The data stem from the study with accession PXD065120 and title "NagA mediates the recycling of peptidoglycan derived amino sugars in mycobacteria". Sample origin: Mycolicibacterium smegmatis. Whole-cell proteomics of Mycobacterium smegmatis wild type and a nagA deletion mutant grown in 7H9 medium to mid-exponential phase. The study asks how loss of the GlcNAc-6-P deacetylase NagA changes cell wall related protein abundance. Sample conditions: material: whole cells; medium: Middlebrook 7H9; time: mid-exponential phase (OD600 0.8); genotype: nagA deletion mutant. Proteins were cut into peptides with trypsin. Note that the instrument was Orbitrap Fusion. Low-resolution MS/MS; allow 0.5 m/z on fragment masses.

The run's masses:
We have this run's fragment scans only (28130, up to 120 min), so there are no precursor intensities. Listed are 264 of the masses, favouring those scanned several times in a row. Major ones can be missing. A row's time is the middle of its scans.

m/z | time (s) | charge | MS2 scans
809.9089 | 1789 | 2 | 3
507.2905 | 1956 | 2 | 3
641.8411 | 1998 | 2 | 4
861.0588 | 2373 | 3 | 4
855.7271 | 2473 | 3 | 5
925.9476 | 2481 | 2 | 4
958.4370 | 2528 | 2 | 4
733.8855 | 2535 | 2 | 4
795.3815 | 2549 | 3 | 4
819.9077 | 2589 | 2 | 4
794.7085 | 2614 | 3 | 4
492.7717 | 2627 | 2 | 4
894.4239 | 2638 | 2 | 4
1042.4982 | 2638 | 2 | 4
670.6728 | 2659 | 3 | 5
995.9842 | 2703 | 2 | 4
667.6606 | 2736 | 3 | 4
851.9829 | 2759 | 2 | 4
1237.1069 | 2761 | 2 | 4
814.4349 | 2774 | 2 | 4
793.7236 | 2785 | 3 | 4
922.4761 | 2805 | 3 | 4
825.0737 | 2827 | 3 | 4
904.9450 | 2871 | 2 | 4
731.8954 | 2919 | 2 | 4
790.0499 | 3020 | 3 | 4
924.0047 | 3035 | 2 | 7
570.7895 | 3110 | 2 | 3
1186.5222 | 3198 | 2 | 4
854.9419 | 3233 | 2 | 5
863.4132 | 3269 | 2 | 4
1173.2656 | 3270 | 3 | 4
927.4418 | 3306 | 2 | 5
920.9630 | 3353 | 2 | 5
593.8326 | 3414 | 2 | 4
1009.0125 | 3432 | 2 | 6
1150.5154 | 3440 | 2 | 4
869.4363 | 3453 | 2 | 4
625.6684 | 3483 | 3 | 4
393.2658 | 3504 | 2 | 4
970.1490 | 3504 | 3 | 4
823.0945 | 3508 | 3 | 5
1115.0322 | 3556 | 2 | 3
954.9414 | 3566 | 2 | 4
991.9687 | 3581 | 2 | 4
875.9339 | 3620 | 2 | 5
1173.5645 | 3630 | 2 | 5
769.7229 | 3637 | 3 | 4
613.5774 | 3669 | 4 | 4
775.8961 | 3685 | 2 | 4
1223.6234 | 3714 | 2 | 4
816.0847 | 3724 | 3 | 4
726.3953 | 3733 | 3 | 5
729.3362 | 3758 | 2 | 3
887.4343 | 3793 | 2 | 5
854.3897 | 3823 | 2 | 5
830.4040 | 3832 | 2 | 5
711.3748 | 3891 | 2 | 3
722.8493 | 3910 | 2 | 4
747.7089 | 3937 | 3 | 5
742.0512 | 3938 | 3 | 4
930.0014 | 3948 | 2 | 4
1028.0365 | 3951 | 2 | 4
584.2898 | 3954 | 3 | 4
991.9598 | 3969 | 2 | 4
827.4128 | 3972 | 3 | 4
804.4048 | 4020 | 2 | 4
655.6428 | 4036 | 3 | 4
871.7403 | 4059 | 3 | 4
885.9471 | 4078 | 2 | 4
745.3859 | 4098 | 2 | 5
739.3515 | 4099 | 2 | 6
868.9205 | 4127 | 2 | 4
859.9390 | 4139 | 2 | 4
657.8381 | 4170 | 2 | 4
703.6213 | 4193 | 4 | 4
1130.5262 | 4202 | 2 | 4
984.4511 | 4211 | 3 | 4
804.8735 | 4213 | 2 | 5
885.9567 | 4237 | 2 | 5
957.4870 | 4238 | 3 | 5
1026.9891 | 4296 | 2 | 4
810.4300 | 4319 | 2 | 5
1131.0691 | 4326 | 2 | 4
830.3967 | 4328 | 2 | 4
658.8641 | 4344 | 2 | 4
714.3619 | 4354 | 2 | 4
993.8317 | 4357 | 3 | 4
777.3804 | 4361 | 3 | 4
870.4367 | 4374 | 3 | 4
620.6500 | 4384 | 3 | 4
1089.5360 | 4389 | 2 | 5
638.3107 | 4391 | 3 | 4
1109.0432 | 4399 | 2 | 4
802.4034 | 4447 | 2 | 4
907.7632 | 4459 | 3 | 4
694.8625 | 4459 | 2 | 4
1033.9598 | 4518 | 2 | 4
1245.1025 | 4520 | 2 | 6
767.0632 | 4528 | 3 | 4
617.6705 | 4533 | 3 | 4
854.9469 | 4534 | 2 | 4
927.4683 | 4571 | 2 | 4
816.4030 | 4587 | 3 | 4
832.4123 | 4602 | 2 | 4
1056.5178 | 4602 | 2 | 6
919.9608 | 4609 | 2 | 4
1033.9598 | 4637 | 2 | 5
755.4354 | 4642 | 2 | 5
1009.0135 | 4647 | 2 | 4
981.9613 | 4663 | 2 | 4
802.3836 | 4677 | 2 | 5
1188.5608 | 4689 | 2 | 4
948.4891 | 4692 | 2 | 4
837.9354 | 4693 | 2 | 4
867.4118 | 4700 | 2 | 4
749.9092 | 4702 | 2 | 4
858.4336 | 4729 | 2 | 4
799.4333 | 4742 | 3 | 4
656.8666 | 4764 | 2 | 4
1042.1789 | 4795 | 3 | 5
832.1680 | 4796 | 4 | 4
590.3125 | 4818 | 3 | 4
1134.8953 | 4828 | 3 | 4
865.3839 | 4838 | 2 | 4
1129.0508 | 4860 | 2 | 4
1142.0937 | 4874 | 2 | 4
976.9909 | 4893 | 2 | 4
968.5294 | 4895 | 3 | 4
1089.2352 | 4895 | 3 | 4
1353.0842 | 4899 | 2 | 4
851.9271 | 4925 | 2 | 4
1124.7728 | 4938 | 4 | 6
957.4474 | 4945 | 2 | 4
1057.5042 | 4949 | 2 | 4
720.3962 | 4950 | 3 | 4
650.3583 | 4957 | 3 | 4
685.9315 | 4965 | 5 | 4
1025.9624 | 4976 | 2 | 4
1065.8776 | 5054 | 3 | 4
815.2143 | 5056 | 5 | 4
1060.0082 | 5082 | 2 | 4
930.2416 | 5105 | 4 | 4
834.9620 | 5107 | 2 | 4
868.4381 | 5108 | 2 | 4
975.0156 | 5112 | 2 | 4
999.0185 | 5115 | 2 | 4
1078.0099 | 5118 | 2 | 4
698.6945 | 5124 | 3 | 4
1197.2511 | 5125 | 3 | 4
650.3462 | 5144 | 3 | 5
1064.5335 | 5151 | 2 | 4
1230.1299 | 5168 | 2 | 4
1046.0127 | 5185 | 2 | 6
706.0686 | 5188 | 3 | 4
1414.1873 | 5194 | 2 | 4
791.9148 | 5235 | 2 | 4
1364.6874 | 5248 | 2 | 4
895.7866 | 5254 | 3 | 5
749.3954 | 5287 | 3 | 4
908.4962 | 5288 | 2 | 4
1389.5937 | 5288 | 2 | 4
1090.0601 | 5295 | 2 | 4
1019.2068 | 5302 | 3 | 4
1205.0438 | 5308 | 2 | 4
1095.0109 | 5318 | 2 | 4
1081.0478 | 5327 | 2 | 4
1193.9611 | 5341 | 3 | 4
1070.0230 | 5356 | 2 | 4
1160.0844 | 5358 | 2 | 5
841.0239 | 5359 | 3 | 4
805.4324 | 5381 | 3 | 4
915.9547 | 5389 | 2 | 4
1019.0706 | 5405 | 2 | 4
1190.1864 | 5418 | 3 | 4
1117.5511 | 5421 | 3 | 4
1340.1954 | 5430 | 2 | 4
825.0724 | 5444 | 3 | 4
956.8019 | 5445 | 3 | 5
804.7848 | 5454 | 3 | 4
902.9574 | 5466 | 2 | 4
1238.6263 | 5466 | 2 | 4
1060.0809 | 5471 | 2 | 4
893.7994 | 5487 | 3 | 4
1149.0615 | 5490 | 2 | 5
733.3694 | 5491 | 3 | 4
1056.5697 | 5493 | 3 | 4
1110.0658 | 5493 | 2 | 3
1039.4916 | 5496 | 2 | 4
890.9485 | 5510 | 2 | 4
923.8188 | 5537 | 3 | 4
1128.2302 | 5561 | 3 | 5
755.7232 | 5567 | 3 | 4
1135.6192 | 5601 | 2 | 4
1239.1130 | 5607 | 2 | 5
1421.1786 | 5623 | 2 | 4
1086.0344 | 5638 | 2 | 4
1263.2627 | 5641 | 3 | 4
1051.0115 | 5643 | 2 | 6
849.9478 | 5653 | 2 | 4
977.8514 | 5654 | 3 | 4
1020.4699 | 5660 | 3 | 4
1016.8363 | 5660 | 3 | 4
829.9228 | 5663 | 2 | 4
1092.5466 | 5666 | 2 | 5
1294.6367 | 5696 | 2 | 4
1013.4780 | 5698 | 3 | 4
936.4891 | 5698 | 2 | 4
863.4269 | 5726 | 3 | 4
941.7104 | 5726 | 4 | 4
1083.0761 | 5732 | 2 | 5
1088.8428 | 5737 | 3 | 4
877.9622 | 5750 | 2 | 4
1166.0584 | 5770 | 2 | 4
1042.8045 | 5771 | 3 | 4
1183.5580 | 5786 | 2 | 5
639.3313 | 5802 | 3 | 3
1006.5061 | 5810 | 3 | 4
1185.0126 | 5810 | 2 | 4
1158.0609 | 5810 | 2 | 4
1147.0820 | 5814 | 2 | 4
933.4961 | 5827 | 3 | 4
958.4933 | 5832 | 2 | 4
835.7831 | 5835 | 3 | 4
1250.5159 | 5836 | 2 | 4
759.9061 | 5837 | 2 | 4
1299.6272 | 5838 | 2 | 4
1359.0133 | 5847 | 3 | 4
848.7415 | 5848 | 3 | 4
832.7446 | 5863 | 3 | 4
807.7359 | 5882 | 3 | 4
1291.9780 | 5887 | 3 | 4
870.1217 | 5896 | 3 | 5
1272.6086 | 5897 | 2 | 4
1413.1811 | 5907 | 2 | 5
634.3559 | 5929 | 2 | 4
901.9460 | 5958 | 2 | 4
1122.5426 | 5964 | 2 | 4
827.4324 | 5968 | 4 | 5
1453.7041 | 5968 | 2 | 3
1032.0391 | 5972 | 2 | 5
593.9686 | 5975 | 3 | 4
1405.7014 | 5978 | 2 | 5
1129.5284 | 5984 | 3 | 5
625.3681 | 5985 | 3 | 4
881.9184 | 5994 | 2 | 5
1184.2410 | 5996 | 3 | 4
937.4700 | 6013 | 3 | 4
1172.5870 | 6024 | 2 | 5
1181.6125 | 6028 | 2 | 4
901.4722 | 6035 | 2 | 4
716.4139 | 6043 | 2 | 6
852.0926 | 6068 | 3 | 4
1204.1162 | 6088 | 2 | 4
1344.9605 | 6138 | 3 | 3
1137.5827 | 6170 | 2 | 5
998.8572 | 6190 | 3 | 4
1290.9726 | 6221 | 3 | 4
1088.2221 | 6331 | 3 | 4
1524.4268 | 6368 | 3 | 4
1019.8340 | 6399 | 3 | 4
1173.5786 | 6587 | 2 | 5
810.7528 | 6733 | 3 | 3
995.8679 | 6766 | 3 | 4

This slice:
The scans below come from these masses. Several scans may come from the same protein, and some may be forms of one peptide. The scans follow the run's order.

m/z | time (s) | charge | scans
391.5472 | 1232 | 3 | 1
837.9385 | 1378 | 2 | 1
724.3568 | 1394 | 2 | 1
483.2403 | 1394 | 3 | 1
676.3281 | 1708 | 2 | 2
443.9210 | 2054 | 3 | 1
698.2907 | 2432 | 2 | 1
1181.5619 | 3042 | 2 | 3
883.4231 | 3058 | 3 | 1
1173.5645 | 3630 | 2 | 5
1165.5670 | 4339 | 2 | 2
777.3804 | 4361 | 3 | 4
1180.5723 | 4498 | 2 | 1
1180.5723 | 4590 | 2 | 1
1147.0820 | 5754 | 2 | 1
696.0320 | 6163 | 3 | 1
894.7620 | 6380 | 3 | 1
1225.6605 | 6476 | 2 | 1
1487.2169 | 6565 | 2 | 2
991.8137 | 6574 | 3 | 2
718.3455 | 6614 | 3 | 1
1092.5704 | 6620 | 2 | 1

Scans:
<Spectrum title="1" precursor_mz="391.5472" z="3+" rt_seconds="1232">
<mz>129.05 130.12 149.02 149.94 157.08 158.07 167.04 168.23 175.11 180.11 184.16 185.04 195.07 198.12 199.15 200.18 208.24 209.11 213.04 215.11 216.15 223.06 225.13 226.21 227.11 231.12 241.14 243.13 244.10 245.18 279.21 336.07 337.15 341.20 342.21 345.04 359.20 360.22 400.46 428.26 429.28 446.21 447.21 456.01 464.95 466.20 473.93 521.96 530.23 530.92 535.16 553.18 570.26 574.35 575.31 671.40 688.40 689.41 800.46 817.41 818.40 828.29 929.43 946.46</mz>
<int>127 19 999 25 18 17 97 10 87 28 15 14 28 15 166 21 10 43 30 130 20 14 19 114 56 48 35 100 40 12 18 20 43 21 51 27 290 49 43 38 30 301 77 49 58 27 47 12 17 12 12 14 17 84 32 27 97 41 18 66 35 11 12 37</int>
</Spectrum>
Call: LLEENKSPSR [very strong, 99%]
Peak assignments: y1 175.11, y3++ 180.11, a2 199.15, b2-H2O 209.11, b4++ 243.13, y3-H2O 341.20, y3-NH3 342.21, y3 359.20, y3 isotope 360.22, y4-H2O 428.26, y4 446.21, y8++ 473.93, y5 574.35, y5 isotope 575.31, y6 688.40, y6 isotope 689.41, y7 817.41, y7 isotope 818.40, y8 946.46

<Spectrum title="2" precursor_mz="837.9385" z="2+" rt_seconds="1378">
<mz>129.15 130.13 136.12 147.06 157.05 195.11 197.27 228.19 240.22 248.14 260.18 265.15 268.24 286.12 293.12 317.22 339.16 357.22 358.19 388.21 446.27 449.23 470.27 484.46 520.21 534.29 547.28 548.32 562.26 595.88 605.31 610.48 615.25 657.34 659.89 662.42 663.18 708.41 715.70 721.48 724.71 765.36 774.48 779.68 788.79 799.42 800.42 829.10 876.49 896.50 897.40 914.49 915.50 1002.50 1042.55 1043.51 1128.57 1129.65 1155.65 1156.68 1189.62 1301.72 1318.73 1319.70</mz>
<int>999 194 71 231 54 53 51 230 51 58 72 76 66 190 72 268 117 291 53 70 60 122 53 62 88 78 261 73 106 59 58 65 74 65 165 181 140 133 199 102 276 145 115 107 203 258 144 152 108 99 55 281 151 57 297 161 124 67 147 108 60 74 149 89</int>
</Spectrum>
Call: VKEYLKDHDTEGLK [very strong, 99%]
Peak assignments: y1-H2O 129.15, imm Y 136.12, y1 147.06, b2 228.19, y2 260.18, y3 317.22, b3-H2O 339.16, b3 357.22, b3 isotope 358.19, y4 446.27, b4 520.21, y5 547.28, y5 isotope 548.32, a5 605.31, y11++ 659.89, y6 662.42, b12++ 708.41, y12++ 724.71, y7 799.42, y7 isotope 800.42, parent-H2O++ 829.10, b7 876.49, y8-H2O 896.50, y8 914.49, y8 isotope 915.50, y9 1042.55, y9 isotope 1043.51, b9 1128.57, b9 isotope 1129.65, y10 1155.65, y10 isotope 1156.68, y11-NH3 1301.72, y11 1318.73, y11 isotope 1319.70

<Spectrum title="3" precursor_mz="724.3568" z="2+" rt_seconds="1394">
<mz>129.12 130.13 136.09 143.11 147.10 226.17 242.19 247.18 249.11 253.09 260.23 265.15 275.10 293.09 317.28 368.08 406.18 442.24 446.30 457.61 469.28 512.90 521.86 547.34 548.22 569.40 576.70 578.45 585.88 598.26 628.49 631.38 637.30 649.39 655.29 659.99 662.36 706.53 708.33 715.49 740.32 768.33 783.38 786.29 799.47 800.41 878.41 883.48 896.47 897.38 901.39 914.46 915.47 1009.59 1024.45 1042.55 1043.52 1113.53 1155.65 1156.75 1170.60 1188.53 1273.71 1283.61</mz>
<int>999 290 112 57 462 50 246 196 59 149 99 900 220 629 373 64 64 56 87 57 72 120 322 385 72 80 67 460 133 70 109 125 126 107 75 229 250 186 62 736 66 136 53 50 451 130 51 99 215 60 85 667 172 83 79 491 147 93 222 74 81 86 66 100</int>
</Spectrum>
Relative to scan 2, the neutral mass is about 227.16 Da lighter. Shared peaks include that scan's y4, y5, y6, y7, y8, y9, y10 and y11++. Shifted by that mass: scan 2's b4 to 293.09 (b2 here), b7 to 649.39 (b5 here), b9 to 901.39 (b7 here).
Call: EYLKDHDTEGLK [very strong, 99%]
Peak assignments: y1-H2O 129.12, imm Y 136.09, y1 147.10, y2-H2O 242.19, y2 260.23, a2 265.15, b2-H2O 275.10, b2 293.09, y3 317.28, b3 406.18, y4 446.30, y8++ 457.61, y9-H2O++ 512.90, y9++ 521.86, y5 547.34, y5 isotope 548.22, y10-H2O++ 569.40, y10++ 578.45, b5-H2O 631.38, b5 649.39, y11++ 659.99, y6 662.36, parent-H2O++ 715.49, b6-H2O 768.33, b6 786.29, y7 799.47, y7 isotope 800.41, b7-H2O 883.48, y8-H2O 896.47, b7 901.39, y8 914.46, y8 isotope 915.47, y9-H2O 1024.45, y9 1042.55, y9 isotope 1043.52, b9-H2O 1113.53, y10 1155.65, y10 isotope 1156.75, b10-H2O 1170.60, b10 1188.53, a11 1273.71, b11-H2O 1283.61

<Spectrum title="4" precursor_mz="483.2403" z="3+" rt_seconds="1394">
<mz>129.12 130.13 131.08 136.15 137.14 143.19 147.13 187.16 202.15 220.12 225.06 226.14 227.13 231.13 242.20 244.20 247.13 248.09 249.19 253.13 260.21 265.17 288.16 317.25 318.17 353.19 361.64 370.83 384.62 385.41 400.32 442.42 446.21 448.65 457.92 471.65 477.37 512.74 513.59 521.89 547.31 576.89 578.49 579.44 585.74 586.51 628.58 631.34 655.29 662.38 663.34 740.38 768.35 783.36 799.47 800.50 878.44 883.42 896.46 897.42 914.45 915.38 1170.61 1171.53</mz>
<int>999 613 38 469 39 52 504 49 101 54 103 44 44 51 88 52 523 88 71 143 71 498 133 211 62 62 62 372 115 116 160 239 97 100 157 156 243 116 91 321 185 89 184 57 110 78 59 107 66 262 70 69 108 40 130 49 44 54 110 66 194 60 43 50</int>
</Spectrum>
Same neutral mass as scan 3, in a different charge state and at about the same time. Shared peaks include that scan's y4, y5, y6, y7, y8, y8++, y9++ and y10++.
Call: EYLKDHDTEGLK [very strong, 99%]
Peak assignments: y1-H2O 129.12, imm Y 136.15, y1 147.13, y2-H2O 242.20, y2 260.21, a2 265.17, y3 317.25, b6-H2O++ 384.62, y7++ 400.32, b7-H2O++ 442.42, y4 446.21, y8++ 457.92, parent-H2O+++ 477.37, y9-H2O++ 512.74, y9++ 521.89, y5 547.31, y10++ 578.49, b10-H2O++ 585.74, b5-H2O 631.34, y6 662.38, y6 isotope 663.34, b6-H2O 768.35, y7 799.47, y7 isotope 800.50, b7-H2O 883.42, y8-H2O 896.46, y8 914.45, y8 isotope 915.38, b10-H2O 1170.61, b10-NH3 1171.53

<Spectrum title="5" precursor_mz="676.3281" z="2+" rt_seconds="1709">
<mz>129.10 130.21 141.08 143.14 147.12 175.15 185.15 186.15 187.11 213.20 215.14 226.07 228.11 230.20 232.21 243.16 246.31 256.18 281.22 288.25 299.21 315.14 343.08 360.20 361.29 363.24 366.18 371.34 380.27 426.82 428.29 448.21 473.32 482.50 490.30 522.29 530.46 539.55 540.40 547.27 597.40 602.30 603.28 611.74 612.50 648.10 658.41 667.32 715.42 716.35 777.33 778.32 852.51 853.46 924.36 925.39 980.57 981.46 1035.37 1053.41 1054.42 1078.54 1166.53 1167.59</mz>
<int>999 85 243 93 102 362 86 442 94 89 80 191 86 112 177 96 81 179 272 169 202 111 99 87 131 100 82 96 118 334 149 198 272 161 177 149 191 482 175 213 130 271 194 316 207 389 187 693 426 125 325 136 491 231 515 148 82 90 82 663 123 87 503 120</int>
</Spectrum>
Call: GKLEFETGEEGR [very strong, 99%]
Peak assignments: y1 175.15, b2 186.15, y2-NH3 215.14, y2 232.21, b3-H2O 281.22, b3 299.21, y3 361.29, b4 428.29, y4 490.30, y5 547.27, y11++ or y6 648.10, parent-H2O++ 667.32, y7 777.33, y7 isotope 778.32, y8 924.36, y8 isotope 925.39, y9 1053.41, y9 isotope 1054.42, y10 1166.53, y10 isotope 1167.59

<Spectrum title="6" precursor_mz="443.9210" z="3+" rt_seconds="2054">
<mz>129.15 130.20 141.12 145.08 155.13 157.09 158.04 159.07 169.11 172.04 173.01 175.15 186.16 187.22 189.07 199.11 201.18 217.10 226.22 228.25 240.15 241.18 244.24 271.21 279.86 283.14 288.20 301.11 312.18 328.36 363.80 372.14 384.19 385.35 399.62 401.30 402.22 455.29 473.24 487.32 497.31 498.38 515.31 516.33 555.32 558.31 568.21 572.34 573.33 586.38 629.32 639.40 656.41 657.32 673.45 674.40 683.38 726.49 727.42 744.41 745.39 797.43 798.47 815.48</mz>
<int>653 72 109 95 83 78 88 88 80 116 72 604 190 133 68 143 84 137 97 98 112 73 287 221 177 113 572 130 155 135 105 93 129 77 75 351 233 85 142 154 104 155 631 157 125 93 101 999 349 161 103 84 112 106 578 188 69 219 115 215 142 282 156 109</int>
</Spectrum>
Call: GKDTIAATGNILR [very strong, 99%]
Peak assignments: y1-H2O 157.09, b2-NH3 169.11, y1 175.15, b2 186.16, y2-NH3 271.21, b3-H2O 283.14, y2 288.20, b3 301.11, b4-H2O or y3-NH3 384.19, y3 401.30, a5 487.32, b5-H2O or y4-H2O 497.31, y4 or b5 515.31, y5-NH3 555.32, y5 572.34, y5 isotope 573.33, b6 586.38, b7-H2O 639.40, y6-NH3 656.41, y6 673.45, y6 isotope 674.40, y7 744.41, y8 or b9 815.48

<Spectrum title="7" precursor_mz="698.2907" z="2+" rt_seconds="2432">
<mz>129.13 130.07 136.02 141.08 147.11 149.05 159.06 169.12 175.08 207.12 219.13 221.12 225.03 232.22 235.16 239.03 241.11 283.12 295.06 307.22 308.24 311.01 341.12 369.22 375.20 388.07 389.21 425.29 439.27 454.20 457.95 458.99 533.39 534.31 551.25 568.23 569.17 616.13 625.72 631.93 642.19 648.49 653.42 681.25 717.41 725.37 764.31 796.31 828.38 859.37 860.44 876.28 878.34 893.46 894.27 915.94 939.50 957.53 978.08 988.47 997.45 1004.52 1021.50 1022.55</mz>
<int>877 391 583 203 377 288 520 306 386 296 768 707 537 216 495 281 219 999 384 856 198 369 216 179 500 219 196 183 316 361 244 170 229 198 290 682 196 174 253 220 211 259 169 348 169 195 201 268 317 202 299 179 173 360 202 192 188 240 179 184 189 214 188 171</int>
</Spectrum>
Call: M[Oxidation]YQEM[Oxidation]INFC[Carbamidomethyl]K [very strong, 99%]
Peak assignments: y1-H2O 129.13, imm Y 136.02, y1 147.11, a2 283.12, y2 307.22, b2 311.01, b3 439.27, y3 454.20, y4-NH3 or b4-NH3 551.25, y4 or b4 568.23, y5 681.25, y6 828.38, y7 957.53

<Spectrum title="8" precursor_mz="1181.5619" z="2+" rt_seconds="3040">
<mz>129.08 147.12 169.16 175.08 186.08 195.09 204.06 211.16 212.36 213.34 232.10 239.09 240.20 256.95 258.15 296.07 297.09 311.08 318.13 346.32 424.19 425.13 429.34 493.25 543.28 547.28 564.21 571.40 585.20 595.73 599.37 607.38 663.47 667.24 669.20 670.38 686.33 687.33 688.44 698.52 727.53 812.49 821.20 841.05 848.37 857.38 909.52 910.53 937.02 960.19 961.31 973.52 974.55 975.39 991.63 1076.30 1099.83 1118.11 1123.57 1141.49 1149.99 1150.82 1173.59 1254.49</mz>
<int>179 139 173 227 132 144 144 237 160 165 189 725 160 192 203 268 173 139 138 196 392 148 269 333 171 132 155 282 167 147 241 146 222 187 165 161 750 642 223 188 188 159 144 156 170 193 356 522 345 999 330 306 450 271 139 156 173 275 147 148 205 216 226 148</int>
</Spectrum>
Call: THGQFDPTTM[Oxidation]GTVPNVGLM[Oxidation]AQK [very strong, 99%]
Peak assignments: y1-H2O 129.08, y1 147.12, a2 211.16, b2 239.09, y2-NH3 258.15, b3 296.07, y3 346.32, b4 424.19, b4 isotope 425.13, y4 493.25, a5 543.28, b5 571.40, y6 663.47, b6-NH3 669.20, b6 686.33, y9 973.52, y11 1173.59

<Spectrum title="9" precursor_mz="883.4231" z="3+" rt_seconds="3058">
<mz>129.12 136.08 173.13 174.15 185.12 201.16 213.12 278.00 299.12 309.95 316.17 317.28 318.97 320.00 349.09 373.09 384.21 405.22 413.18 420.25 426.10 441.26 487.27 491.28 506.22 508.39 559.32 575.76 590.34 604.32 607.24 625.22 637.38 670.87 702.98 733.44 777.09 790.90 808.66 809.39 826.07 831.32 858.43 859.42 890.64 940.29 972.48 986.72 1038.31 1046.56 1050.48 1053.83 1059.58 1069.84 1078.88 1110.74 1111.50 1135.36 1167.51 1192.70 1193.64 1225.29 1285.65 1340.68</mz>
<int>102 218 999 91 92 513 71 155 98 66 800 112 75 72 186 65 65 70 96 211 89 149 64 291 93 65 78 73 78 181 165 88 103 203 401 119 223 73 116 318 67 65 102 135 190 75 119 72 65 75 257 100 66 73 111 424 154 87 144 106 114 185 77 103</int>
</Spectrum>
Call: TVDIGGYYYPDPEKTSEVM[Oxidation]RPSK [very strong, 99%]
Peak assignments: y1-H2O 129.12, imm Y 136.08, a2 173.13, b2 201.16, b3 316.17, y4 487.27, y12++ or y17+++ 702.98, y6 733.44, b14-H2O++ 790.90, y14++ 809.39, y15++ 890.64, y9 1050.48, y17++ 1053.83, y19++ 1110.74, y20++ 1167.51

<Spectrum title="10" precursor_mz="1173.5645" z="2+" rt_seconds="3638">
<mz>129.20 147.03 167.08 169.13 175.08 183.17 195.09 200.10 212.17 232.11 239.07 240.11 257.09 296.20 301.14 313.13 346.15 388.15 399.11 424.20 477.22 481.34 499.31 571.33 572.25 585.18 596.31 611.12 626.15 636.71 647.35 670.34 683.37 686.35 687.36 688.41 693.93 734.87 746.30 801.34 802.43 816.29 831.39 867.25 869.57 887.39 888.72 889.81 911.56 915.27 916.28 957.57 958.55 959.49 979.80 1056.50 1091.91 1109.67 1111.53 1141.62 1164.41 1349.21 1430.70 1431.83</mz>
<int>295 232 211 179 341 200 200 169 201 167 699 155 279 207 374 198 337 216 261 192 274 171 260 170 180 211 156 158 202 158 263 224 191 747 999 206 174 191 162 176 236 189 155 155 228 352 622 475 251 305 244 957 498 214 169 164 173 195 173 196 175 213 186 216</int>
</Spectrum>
Relative to scan 8, this peptide measures about 15.99 Da lighter. Shared peaks include scan 8's b2, b3, b4, b5, b6, y1 and y3. Moved by the same mass: scan 8's y4 to 477.22, y6 to 647.35, y9 to 957.57.
Call: THGQFDPTTM[Oxidation]GTVPNVGLMAQK [very strong, 99%]
Peak assignments: y1 147.03, b2 239.07, y2-H2O 257.09, b3 296.20, y3 346.15, b4 424.20, y4 477.22, b5 571.33, y5-H2O 572.25, y6 647.35, b6 686.35, y7 746.30, b8-NH3 867.25, y17++ 888.72, y9 957.57, y9 isotope 958.55, y10 1056.50, parent-H2O++ 1164.41

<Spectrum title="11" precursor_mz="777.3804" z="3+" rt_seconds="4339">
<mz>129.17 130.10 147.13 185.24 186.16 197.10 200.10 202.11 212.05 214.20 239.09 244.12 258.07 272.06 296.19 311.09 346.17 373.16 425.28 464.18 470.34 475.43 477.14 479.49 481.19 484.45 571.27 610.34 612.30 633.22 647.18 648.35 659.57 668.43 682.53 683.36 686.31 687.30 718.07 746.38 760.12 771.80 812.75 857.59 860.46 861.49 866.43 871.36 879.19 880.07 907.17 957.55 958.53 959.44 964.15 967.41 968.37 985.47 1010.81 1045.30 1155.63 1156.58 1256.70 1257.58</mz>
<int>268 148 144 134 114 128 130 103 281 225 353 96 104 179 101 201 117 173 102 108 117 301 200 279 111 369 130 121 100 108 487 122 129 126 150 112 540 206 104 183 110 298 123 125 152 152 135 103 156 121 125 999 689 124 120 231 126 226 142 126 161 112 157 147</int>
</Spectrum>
Compared with scan 10, the neutral mass is about 16.00 Da lighter. Shared peaks include scan 10's b5, b6, y1, y3, y4, y6, y7 and y9.
Call: THGQFDPTTMGTVPNVGLMAQK [very strong, 99%]
Peak assignments: y1 147.13, b2 239.09, b3 296.19, y3 346.17, y4 477.14, y9++ 479.49, b5 571.27, y6 647.18, y6 isotope 648.35, b6 686.31, y7 746.38, y8 860.46, b8-H2O 866.43, b17++ or y17-H2O++ 871.36, y9 957.55, y9 isotope 958.53, b9-H2O 967.41, b9 985.47

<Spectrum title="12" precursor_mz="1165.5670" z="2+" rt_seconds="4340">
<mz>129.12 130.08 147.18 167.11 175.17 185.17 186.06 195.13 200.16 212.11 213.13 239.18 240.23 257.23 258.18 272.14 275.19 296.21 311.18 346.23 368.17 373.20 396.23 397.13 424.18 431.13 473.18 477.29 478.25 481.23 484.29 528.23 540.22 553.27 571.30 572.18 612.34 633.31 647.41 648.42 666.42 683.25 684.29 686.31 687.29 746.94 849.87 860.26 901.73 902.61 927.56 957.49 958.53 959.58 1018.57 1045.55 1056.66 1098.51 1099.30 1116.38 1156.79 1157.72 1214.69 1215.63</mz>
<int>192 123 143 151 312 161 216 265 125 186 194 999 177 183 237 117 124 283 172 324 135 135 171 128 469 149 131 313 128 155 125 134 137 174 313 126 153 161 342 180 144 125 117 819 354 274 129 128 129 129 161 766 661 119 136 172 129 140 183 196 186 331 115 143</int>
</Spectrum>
The same neutral mass as scan 11, in a different charge state and at about the same time. Recurring here: scan 11's b3, b5, b6, y1, y3, y4, y6 and y9.
Call: THGQFDPTTMGTVPNVGLMAQK [very strong, 99%]
Peak assignments: y1-H2O 129.12, y1 147.18, b2 239.18, y2-H2O 257.23, y2-NH3 258.18, y2 275.19, b3 296.21, y3 346.23, a4 396.23, b4 424.18, y4 477.29, y4 isotope 478.25, b5-H2O 553.27, b5 571.30, b5 isotope 572.18, y6 647.41, y6 isotope 648.42, b6 686.31, b6 isotope 687.29, y9 957.49, y10 1056.66, b10-H2O 1098.51, b10 1116.38, parent-H2O++ 1156.79, y11 1157.72, y12 1214.69

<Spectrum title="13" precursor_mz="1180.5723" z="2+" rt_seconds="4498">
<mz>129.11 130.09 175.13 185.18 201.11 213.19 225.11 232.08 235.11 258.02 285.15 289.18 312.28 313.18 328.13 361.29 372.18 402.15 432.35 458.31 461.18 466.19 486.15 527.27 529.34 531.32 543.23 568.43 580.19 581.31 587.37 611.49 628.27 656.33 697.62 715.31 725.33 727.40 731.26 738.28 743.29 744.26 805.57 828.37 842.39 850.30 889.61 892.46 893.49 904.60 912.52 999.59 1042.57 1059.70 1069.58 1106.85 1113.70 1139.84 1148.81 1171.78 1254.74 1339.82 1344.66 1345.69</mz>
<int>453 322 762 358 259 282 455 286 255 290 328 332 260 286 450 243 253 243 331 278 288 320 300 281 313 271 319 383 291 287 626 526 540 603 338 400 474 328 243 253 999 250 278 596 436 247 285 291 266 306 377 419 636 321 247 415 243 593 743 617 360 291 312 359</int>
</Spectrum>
Call: GISNFHSPSDVIVDASM[Oxidation]PAMIR [strong, 90%]
Peak assignments: y1 175.13, b3 258.02, b4 372.18, y3-NH3 402.15, y5 587.37, b6 656.33, b7-H2O 725.33, b7 743.29, b7 isotope 744.26, y8 892.46, b10 1042.57, parent-H2O++ 1171.78, b12 1254.74

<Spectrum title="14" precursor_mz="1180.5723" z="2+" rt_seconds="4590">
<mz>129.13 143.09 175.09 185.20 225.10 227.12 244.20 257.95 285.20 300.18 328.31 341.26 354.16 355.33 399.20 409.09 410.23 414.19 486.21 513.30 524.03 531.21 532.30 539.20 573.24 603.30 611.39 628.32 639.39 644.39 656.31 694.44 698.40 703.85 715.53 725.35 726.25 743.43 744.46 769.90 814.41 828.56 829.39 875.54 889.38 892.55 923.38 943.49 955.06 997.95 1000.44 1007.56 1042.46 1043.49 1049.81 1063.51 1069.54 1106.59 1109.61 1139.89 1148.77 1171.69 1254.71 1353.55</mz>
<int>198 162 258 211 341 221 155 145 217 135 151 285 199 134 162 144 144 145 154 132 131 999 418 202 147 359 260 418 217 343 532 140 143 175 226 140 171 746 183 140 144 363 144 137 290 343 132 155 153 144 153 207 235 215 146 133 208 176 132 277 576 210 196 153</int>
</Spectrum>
The same precursor as scan 13, but 2 min later. A modification may sit on another residue here, which would move the fragments between the two sites. Shared peaks include scan 13's b6, b7, b10, b12, y1 and y8.
Call: GISNFHSPSDVIVDASMPAM[Oxidation]IR [strong, 85%]
Peak assignments: a2 143.09, y1 175.09, b4-H2O 354.16, y5 603.30, b6 656.31, b7-H2O 725.35, b7-NH3 726.25, b7 743.43, b7 isotope 744.46, y8 892.55, y9 1007.56, b10 1042.46, y10 1106.59, parent-H2O++ 1171.69, b12 1254.71, b13 1353.55

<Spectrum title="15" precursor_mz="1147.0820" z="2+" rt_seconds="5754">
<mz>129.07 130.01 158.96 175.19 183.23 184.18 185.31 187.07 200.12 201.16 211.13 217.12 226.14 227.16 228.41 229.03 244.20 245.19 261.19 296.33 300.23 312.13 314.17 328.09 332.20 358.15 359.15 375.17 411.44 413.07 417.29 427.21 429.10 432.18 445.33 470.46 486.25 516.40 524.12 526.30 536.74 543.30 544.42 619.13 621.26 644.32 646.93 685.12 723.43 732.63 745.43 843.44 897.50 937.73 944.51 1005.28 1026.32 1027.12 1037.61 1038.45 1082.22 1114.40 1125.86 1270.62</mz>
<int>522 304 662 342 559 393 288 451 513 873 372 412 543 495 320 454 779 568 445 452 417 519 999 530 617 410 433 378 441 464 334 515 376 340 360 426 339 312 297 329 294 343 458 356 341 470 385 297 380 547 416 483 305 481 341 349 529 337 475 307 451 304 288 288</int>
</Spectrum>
Call: MLSIVPLM[Oxidation]AGGGLYETGAGGSAPK [strong, 90%]
Peak assignments: a2 217.12, y2 244.20, b3-H2O 314.17, b3 332.20, b4 445.33, y6 516.40, b5-H2O 526.30, b5 544.42, y8 644.32, y9 745.43, y11 1037.61, y11 isotope 1038.45

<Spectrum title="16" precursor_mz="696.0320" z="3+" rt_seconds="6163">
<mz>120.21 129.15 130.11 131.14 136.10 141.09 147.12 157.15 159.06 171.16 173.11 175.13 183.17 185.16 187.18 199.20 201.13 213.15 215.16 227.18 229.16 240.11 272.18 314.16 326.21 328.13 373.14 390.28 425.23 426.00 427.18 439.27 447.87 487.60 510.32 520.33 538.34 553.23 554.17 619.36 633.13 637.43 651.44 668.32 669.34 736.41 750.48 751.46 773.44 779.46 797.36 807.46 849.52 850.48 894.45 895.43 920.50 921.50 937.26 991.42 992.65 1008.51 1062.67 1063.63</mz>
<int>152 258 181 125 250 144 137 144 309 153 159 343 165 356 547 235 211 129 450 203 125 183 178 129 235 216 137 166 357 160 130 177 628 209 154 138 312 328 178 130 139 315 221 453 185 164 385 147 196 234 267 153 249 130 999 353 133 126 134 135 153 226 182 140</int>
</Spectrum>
Call: LPLDVLVVASANPEDYTNR [very strong, 99%]
Peak assignments: imm Y 136.10, y1-H2O 157.15, y1 175.13, a2 183.17, y2-NH3 272.18, y3 390.28, b4 439.27, y7++ 447.87, a5 510.32, b5-H2O 520.33, b5 538.34, y4 553.23, y11++ 619.36, b6 651.44, y5 668.32, y5 isotope 669.34, b7 750.48, b7 isotope 751.46, y6 797.36, b8 849.52, b8 isotope 850.48, y7 894.45, y7 isotope 895.43, b9 920.50, y8-NH3 991.42, y8 1008.51

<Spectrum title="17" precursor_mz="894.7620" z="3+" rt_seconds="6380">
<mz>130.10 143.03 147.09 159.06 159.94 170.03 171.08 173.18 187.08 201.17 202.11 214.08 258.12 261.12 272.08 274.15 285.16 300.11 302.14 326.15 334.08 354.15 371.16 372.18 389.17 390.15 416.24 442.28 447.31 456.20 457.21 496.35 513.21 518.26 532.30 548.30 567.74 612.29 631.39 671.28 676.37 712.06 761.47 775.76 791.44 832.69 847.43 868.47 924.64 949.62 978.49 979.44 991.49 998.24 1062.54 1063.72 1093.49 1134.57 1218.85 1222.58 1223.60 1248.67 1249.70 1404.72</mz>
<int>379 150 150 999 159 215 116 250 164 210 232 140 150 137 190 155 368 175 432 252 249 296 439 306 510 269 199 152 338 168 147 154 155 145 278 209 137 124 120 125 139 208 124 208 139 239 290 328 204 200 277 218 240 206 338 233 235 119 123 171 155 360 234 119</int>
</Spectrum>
Call: WDSLGEFLALGASLEDMGNKTGNEK [very strong, 99%]
Peak assignments: y1-NH3 130.10, y1 147.09, imm W 159.06, y2-H2O 258.12, a2 274.15, b2 302.14, b3-H2O 371.16, b3 389.17, y4 447.31, y5 548.30, y6 676.37, y13++ 712.06, y15++ 775.76, y16++ 832.69, y8 847.43, y18++ 924.64, y9 978.49, y9 isotope 979.44, a9 991.49, y19++ 998.24, y20++ 1062.54, y10 1093.49, y11 1222.58, y11 isotope 1223.60, y24++ 1248.67

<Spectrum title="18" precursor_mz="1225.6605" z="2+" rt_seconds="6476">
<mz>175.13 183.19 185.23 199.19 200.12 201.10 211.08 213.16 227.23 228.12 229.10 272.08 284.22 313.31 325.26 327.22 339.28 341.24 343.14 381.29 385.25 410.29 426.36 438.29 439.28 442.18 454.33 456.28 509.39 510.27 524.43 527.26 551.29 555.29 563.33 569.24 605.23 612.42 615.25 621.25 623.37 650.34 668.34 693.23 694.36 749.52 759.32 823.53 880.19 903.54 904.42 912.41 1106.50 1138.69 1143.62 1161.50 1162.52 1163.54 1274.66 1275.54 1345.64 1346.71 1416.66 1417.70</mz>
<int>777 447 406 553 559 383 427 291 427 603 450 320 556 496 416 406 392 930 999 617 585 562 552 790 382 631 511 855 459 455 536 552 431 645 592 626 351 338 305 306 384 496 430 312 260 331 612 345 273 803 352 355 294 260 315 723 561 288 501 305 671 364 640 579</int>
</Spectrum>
Call: LLGGIDVGPLVAAIEEGSPVTTGER [very strong, 99%]
Peak assignments: y1 175.13, a2 199.19, b2 227.23, b3 284.22, b4 341.24, b5 454.33, b6-H2O 551.29, y5 563.33, b6 569.24, b7-H2O 650.34, b7 668.34, y7 759.32, y9 903.54, y9 isotope 904.42, y11 1161.50, y11 isotope 1162.52, y12 1274.66, y12 isotope 1275.54, y13 1345.64, y13 isotope 1346.71, y14 1416.66, y14 isotope 1417.70

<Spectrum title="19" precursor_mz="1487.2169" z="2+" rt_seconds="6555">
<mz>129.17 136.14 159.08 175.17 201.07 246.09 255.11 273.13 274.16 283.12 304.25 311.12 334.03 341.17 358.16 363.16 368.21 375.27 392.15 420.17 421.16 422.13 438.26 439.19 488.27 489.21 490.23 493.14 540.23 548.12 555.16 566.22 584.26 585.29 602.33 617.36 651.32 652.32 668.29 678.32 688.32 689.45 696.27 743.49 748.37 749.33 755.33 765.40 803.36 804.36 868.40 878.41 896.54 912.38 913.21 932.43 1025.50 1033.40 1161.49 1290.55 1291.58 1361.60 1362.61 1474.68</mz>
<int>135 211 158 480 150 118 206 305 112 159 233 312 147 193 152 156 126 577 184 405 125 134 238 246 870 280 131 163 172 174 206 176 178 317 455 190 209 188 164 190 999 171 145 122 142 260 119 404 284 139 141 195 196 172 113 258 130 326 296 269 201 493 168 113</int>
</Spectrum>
Call: GSQFYLSLFWAQALAEQTEDAELAER [very strong, 99%]
Peak assignments: imm Y 136.14, imm W 159.08, y1 175.17, b3-H2O 255.11, b3 273.13, y2 304.25, y3-NH3 358.16, y3 375.27, a4 392.15, b4 420.17, b4 isotope 421.16, y4 488.27, y4 isotope 489.21, a5 555.16, b5-NH3 566.22, y5 617.36, a6 668.29, b6-H2O 678.32, y6 688.32, y6 isotope 689.45, b6 696.27, a7 755.33, b7-H2O 765.40, y7 803.36, y7 isotope 804.36, a8 868.40, b8-H2O 878.41, b8 896.54, y8 932.43, b9-H2O 1025.50, y9 1033.40, y10 1161.49, y11 1290.55, y11 isotope 1291.58, y12 1361.60, y12 isotope 1362.61, y13 1474.68

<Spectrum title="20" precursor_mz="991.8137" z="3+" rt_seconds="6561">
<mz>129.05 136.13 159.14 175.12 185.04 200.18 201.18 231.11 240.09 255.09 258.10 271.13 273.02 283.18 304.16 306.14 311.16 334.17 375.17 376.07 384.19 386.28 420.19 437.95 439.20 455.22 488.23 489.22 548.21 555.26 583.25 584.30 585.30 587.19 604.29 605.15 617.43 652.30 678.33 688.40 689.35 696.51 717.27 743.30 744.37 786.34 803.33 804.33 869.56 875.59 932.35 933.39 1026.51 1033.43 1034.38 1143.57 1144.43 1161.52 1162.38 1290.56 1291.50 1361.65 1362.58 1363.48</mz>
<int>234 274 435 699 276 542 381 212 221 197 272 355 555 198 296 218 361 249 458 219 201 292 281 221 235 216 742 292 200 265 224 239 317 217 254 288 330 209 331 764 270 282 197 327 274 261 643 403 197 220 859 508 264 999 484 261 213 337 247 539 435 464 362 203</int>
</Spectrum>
Same neutral mass as scan 19, at another charge and at about the same time. The peaks in common include that scan's y5, y6, y7, y8, y9, y10, y11 and y12.
Call: GSQFYLSLFWAQALAEQTEDAELAER [very strong, 99%]
Peak assignments: imm Y 136.13, imm W 159.14, y1 175.12, b3-H2O 255.09, b3 273.02, y2 304.16, y3 375.17, b4 420.19, y4 488.23, y4 isotope 489.22, a5 555.26, b5 583.25, y5 617.43, b6-H2O 678.33, y6 688.40, y6 isotope 689.35, y7-NH3 786.34, y7 803.33, y7 isotope 804.33, y8 932.35, y8 isotope 933.39, b9-NH3 1026.51, y9 1033.43, y9 isotope 1034.38, b20++ or y10-H2O 1143.57, y10 1161.52, y10 isotope 1162.38, y11 1290.56, y11 isotope 1291.50, y12 1361.65, y12 isotope 1362.58

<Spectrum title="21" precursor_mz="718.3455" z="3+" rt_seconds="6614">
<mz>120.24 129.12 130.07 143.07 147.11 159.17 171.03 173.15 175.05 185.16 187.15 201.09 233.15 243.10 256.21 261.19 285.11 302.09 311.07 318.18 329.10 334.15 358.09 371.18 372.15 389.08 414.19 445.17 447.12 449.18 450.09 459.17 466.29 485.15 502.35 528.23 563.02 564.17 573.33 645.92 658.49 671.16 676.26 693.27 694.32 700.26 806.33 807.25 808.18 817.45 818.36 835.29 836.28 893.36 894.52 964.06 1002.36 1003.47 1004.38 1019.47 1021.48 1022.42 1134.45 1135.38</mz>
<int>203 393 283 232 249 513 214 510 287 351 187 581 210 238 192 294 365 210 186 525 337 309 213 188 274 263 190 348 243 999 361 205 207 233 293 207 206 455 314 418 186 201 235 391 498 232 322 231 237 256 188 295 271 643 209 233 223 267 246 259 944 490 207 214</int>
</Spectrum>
Compared with scan 17, the neutral mass is about 529.25 Da lighter. Recurring here: that scan's b2, b3 and y1. Moved by the same mass: scan 17's y8 to 318.18 (y3 here), y9 to 449.18 (y4 here), y10 to 564.17 (y5 here), y11 to 693.27 (y6 here).
Call: WDSLGEFLALGASLEDMGNK [very strong, 99%]
Peak assignments: y1-H2O 129.12, y1 147.11, imm W 159.17, y2-H2O 243.10, y2 261.19, b2 302.09, y3 318.18, b3-H2O 371.18, b3 389.08, y4 449.18, y4 isotope 450.09, b4 or y10-H2O++ 502.35, y5 564.17, y6-NH3 676.26, y6 693.27, y7 806.33, b7 835.29, y8 893.36, y8 isotope 894.52, b9 1019.47, y10 1021.48, y10 isotope 1022.42, y11 1134.45

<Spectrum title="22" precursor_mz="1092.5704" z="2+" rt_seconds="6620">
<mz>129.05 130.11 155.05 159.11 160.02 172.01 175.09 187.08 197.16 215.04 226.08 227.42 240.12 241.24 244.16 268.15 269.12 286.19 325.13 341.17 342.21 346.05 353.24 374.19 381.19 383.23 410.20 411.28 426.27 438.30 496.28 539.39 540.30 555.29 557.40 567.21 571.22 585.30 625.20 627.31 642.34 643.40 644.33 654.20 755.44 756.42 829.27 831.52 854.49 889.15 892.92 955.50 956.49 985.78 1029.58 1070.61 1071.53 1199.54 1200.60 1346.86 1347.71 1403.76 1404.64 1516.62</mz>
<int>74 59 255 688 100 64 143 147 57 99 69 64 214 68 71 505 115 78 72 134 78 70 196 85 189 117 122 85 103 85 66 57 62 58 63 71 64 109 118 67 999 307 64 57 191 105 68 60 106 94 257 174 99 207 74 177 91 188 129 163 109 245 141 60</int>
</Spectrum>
Call: DVWPGILGFEDTVIPQLER [very strong, 99%]
Peak assignments: imm W 159.11, y1 175.09, a2 187.08, b2-H2O 197.16, b2 215.04, y2-H2O 286.19, b3-H2O 383.23, b5 555.29, y5 642.34, y5 isotope 643.40, y6 755.44, y6 isotope 756.42, y7 854.49, y8 955.50, y8 isotope 956.49, y17++ 985.78, y9 1070.61, y9 isotope 1071.53, y10 1199.54, y10 isotope 1200.60, y11 1346.86, y11 isotope 1347.71, y12 1403.76, y12 isotope 1404.64

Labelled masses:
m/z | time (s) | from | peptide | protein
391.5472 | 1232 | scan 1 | LLEENKSPSR | Isocitrate dehydrogenase [NADP] (A0QSZ3)
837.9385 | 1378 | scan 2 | VKEYLKDHDTEGLK | Isocitrate dehydrogenase [NADP] (A0QSZ3)
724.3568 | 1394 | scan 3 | EYLKDHDTEGLK | Isocitrate dehydrogenase [NADP] (A0QSZ3)
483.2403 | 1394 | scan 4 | EYLKDHDTEGLK | Isocitrate dehydrogenase [NADP] (A0QSZ3)
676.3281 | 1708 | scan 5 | GKLEFETGEEGR | Magnesium chelatase (A0R3L1)
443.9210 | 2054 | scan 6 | GKDTIAATGNILR | Isocitrate dehydrogenase [NADP] (A0QSZ3)
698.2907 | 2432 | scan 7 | M[Oxidation]YQEM[Oxidation]INFC[Carbamidomethyl]K | Isocitrate dehydrogenase [NADP] (A0QSZ3)
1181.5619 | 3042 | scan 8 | THGQFDPTTM[Oxidation]GTVPNVGLM[Oxidation]AQK | Isocitrate dehydrogenase [NADP] (A0QSZ3)
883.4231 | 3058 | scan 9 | TVDIGGYYYPDPEKTSEVM[Oxidation]RPSK | Isocitrate dehydrogenase [NADP] (A0QSZ3)
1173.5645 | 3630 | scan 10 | THGQFDPTTM[Oxidation]GTVPNVGLMAQK | Isocitrate dehydrogenase [NADP] (A0QSZ3)
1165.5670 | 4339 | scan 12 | THGQFDPTTMGTVPNVGLMAQK | Isocitrate dehydrogenase [NADP] (A0QSZ3)
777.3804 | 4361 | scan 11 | THGQFDPTTMGTVPNVGLMAQK | Isocitrate dehydrogenase [NADP] (A0QSZ3)
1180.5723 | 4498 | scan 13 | GISNFHSPSDVIVDASM[Oxidation]PAMIR | Isocitrate dehydrogenase [NADP] (A0QSZ3)
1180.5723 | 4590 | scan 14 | GISNFHSPSDVIVDASMPAM[Oxidation]IR | Isocitrate dehydrogenase [NADP] (A0QSZ3)
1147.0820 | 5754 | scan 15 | MLSIVPLM[Oxidation]AGGGLYETGAGGSAPK | Isocitrate dehydrogenase [NADP] (A0QSZ3)
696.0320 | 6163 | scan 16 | LPLDVLVVASANPEDYTNR | Magnesium chelatase (A0R3L1)
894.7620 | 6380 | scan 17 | WDSLGEFLALGASLEDMGNKTGNEK | Isocitrate dehydrogenase [NADP] (A0QSZ3)
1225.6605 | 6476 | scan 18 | LLGGIDVGPLVAAIEEGSPVTTGER | Magnesium chelatase (A0R3L1)
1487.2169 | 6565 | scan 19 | GSQFYLSLFWAQALAEQTEDAELAER | Isocitrate dehydrogenase [NADP] (A0QSZ3)
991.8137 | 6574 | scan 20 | GSQFYLSLFWAQALAEQTEDAELAER | Isocitrate dehydrogenase [NADP] (A0QSZ3)
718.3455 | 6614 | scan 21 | WDSLGEFLALGASLEDMGNK | Isocitrate dehydrogenase [NADP] (A0QSZ3)
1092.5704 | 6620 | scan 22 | DVWPGILGFEDTVIPQLER | Magnesium chelatase (A0R3L1)

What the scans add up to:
- Scans 1, 2, 3, 4, 6, 7, 8, 9, 10, 11, 12, 13, 14, 15, 17, 19, 20 and 21: 12 peptides of Isocitrate dehydrogenase [NADP] (MSMEG_1654, A0QSZ3). These scans cover residues 339-360, 387-418, 505-518, 538-550, 568-591, 604-628, 643-652, 661-686 and 712-734 of its 743 residues.
- Scans 5, 16, 18 and 22: 4 peptides of Magnesium chelatase (MSMEG_5512, A0R3L1). These scans cover residues 42-60, 217-235, 346-357 and 377-401 of its 461 residues.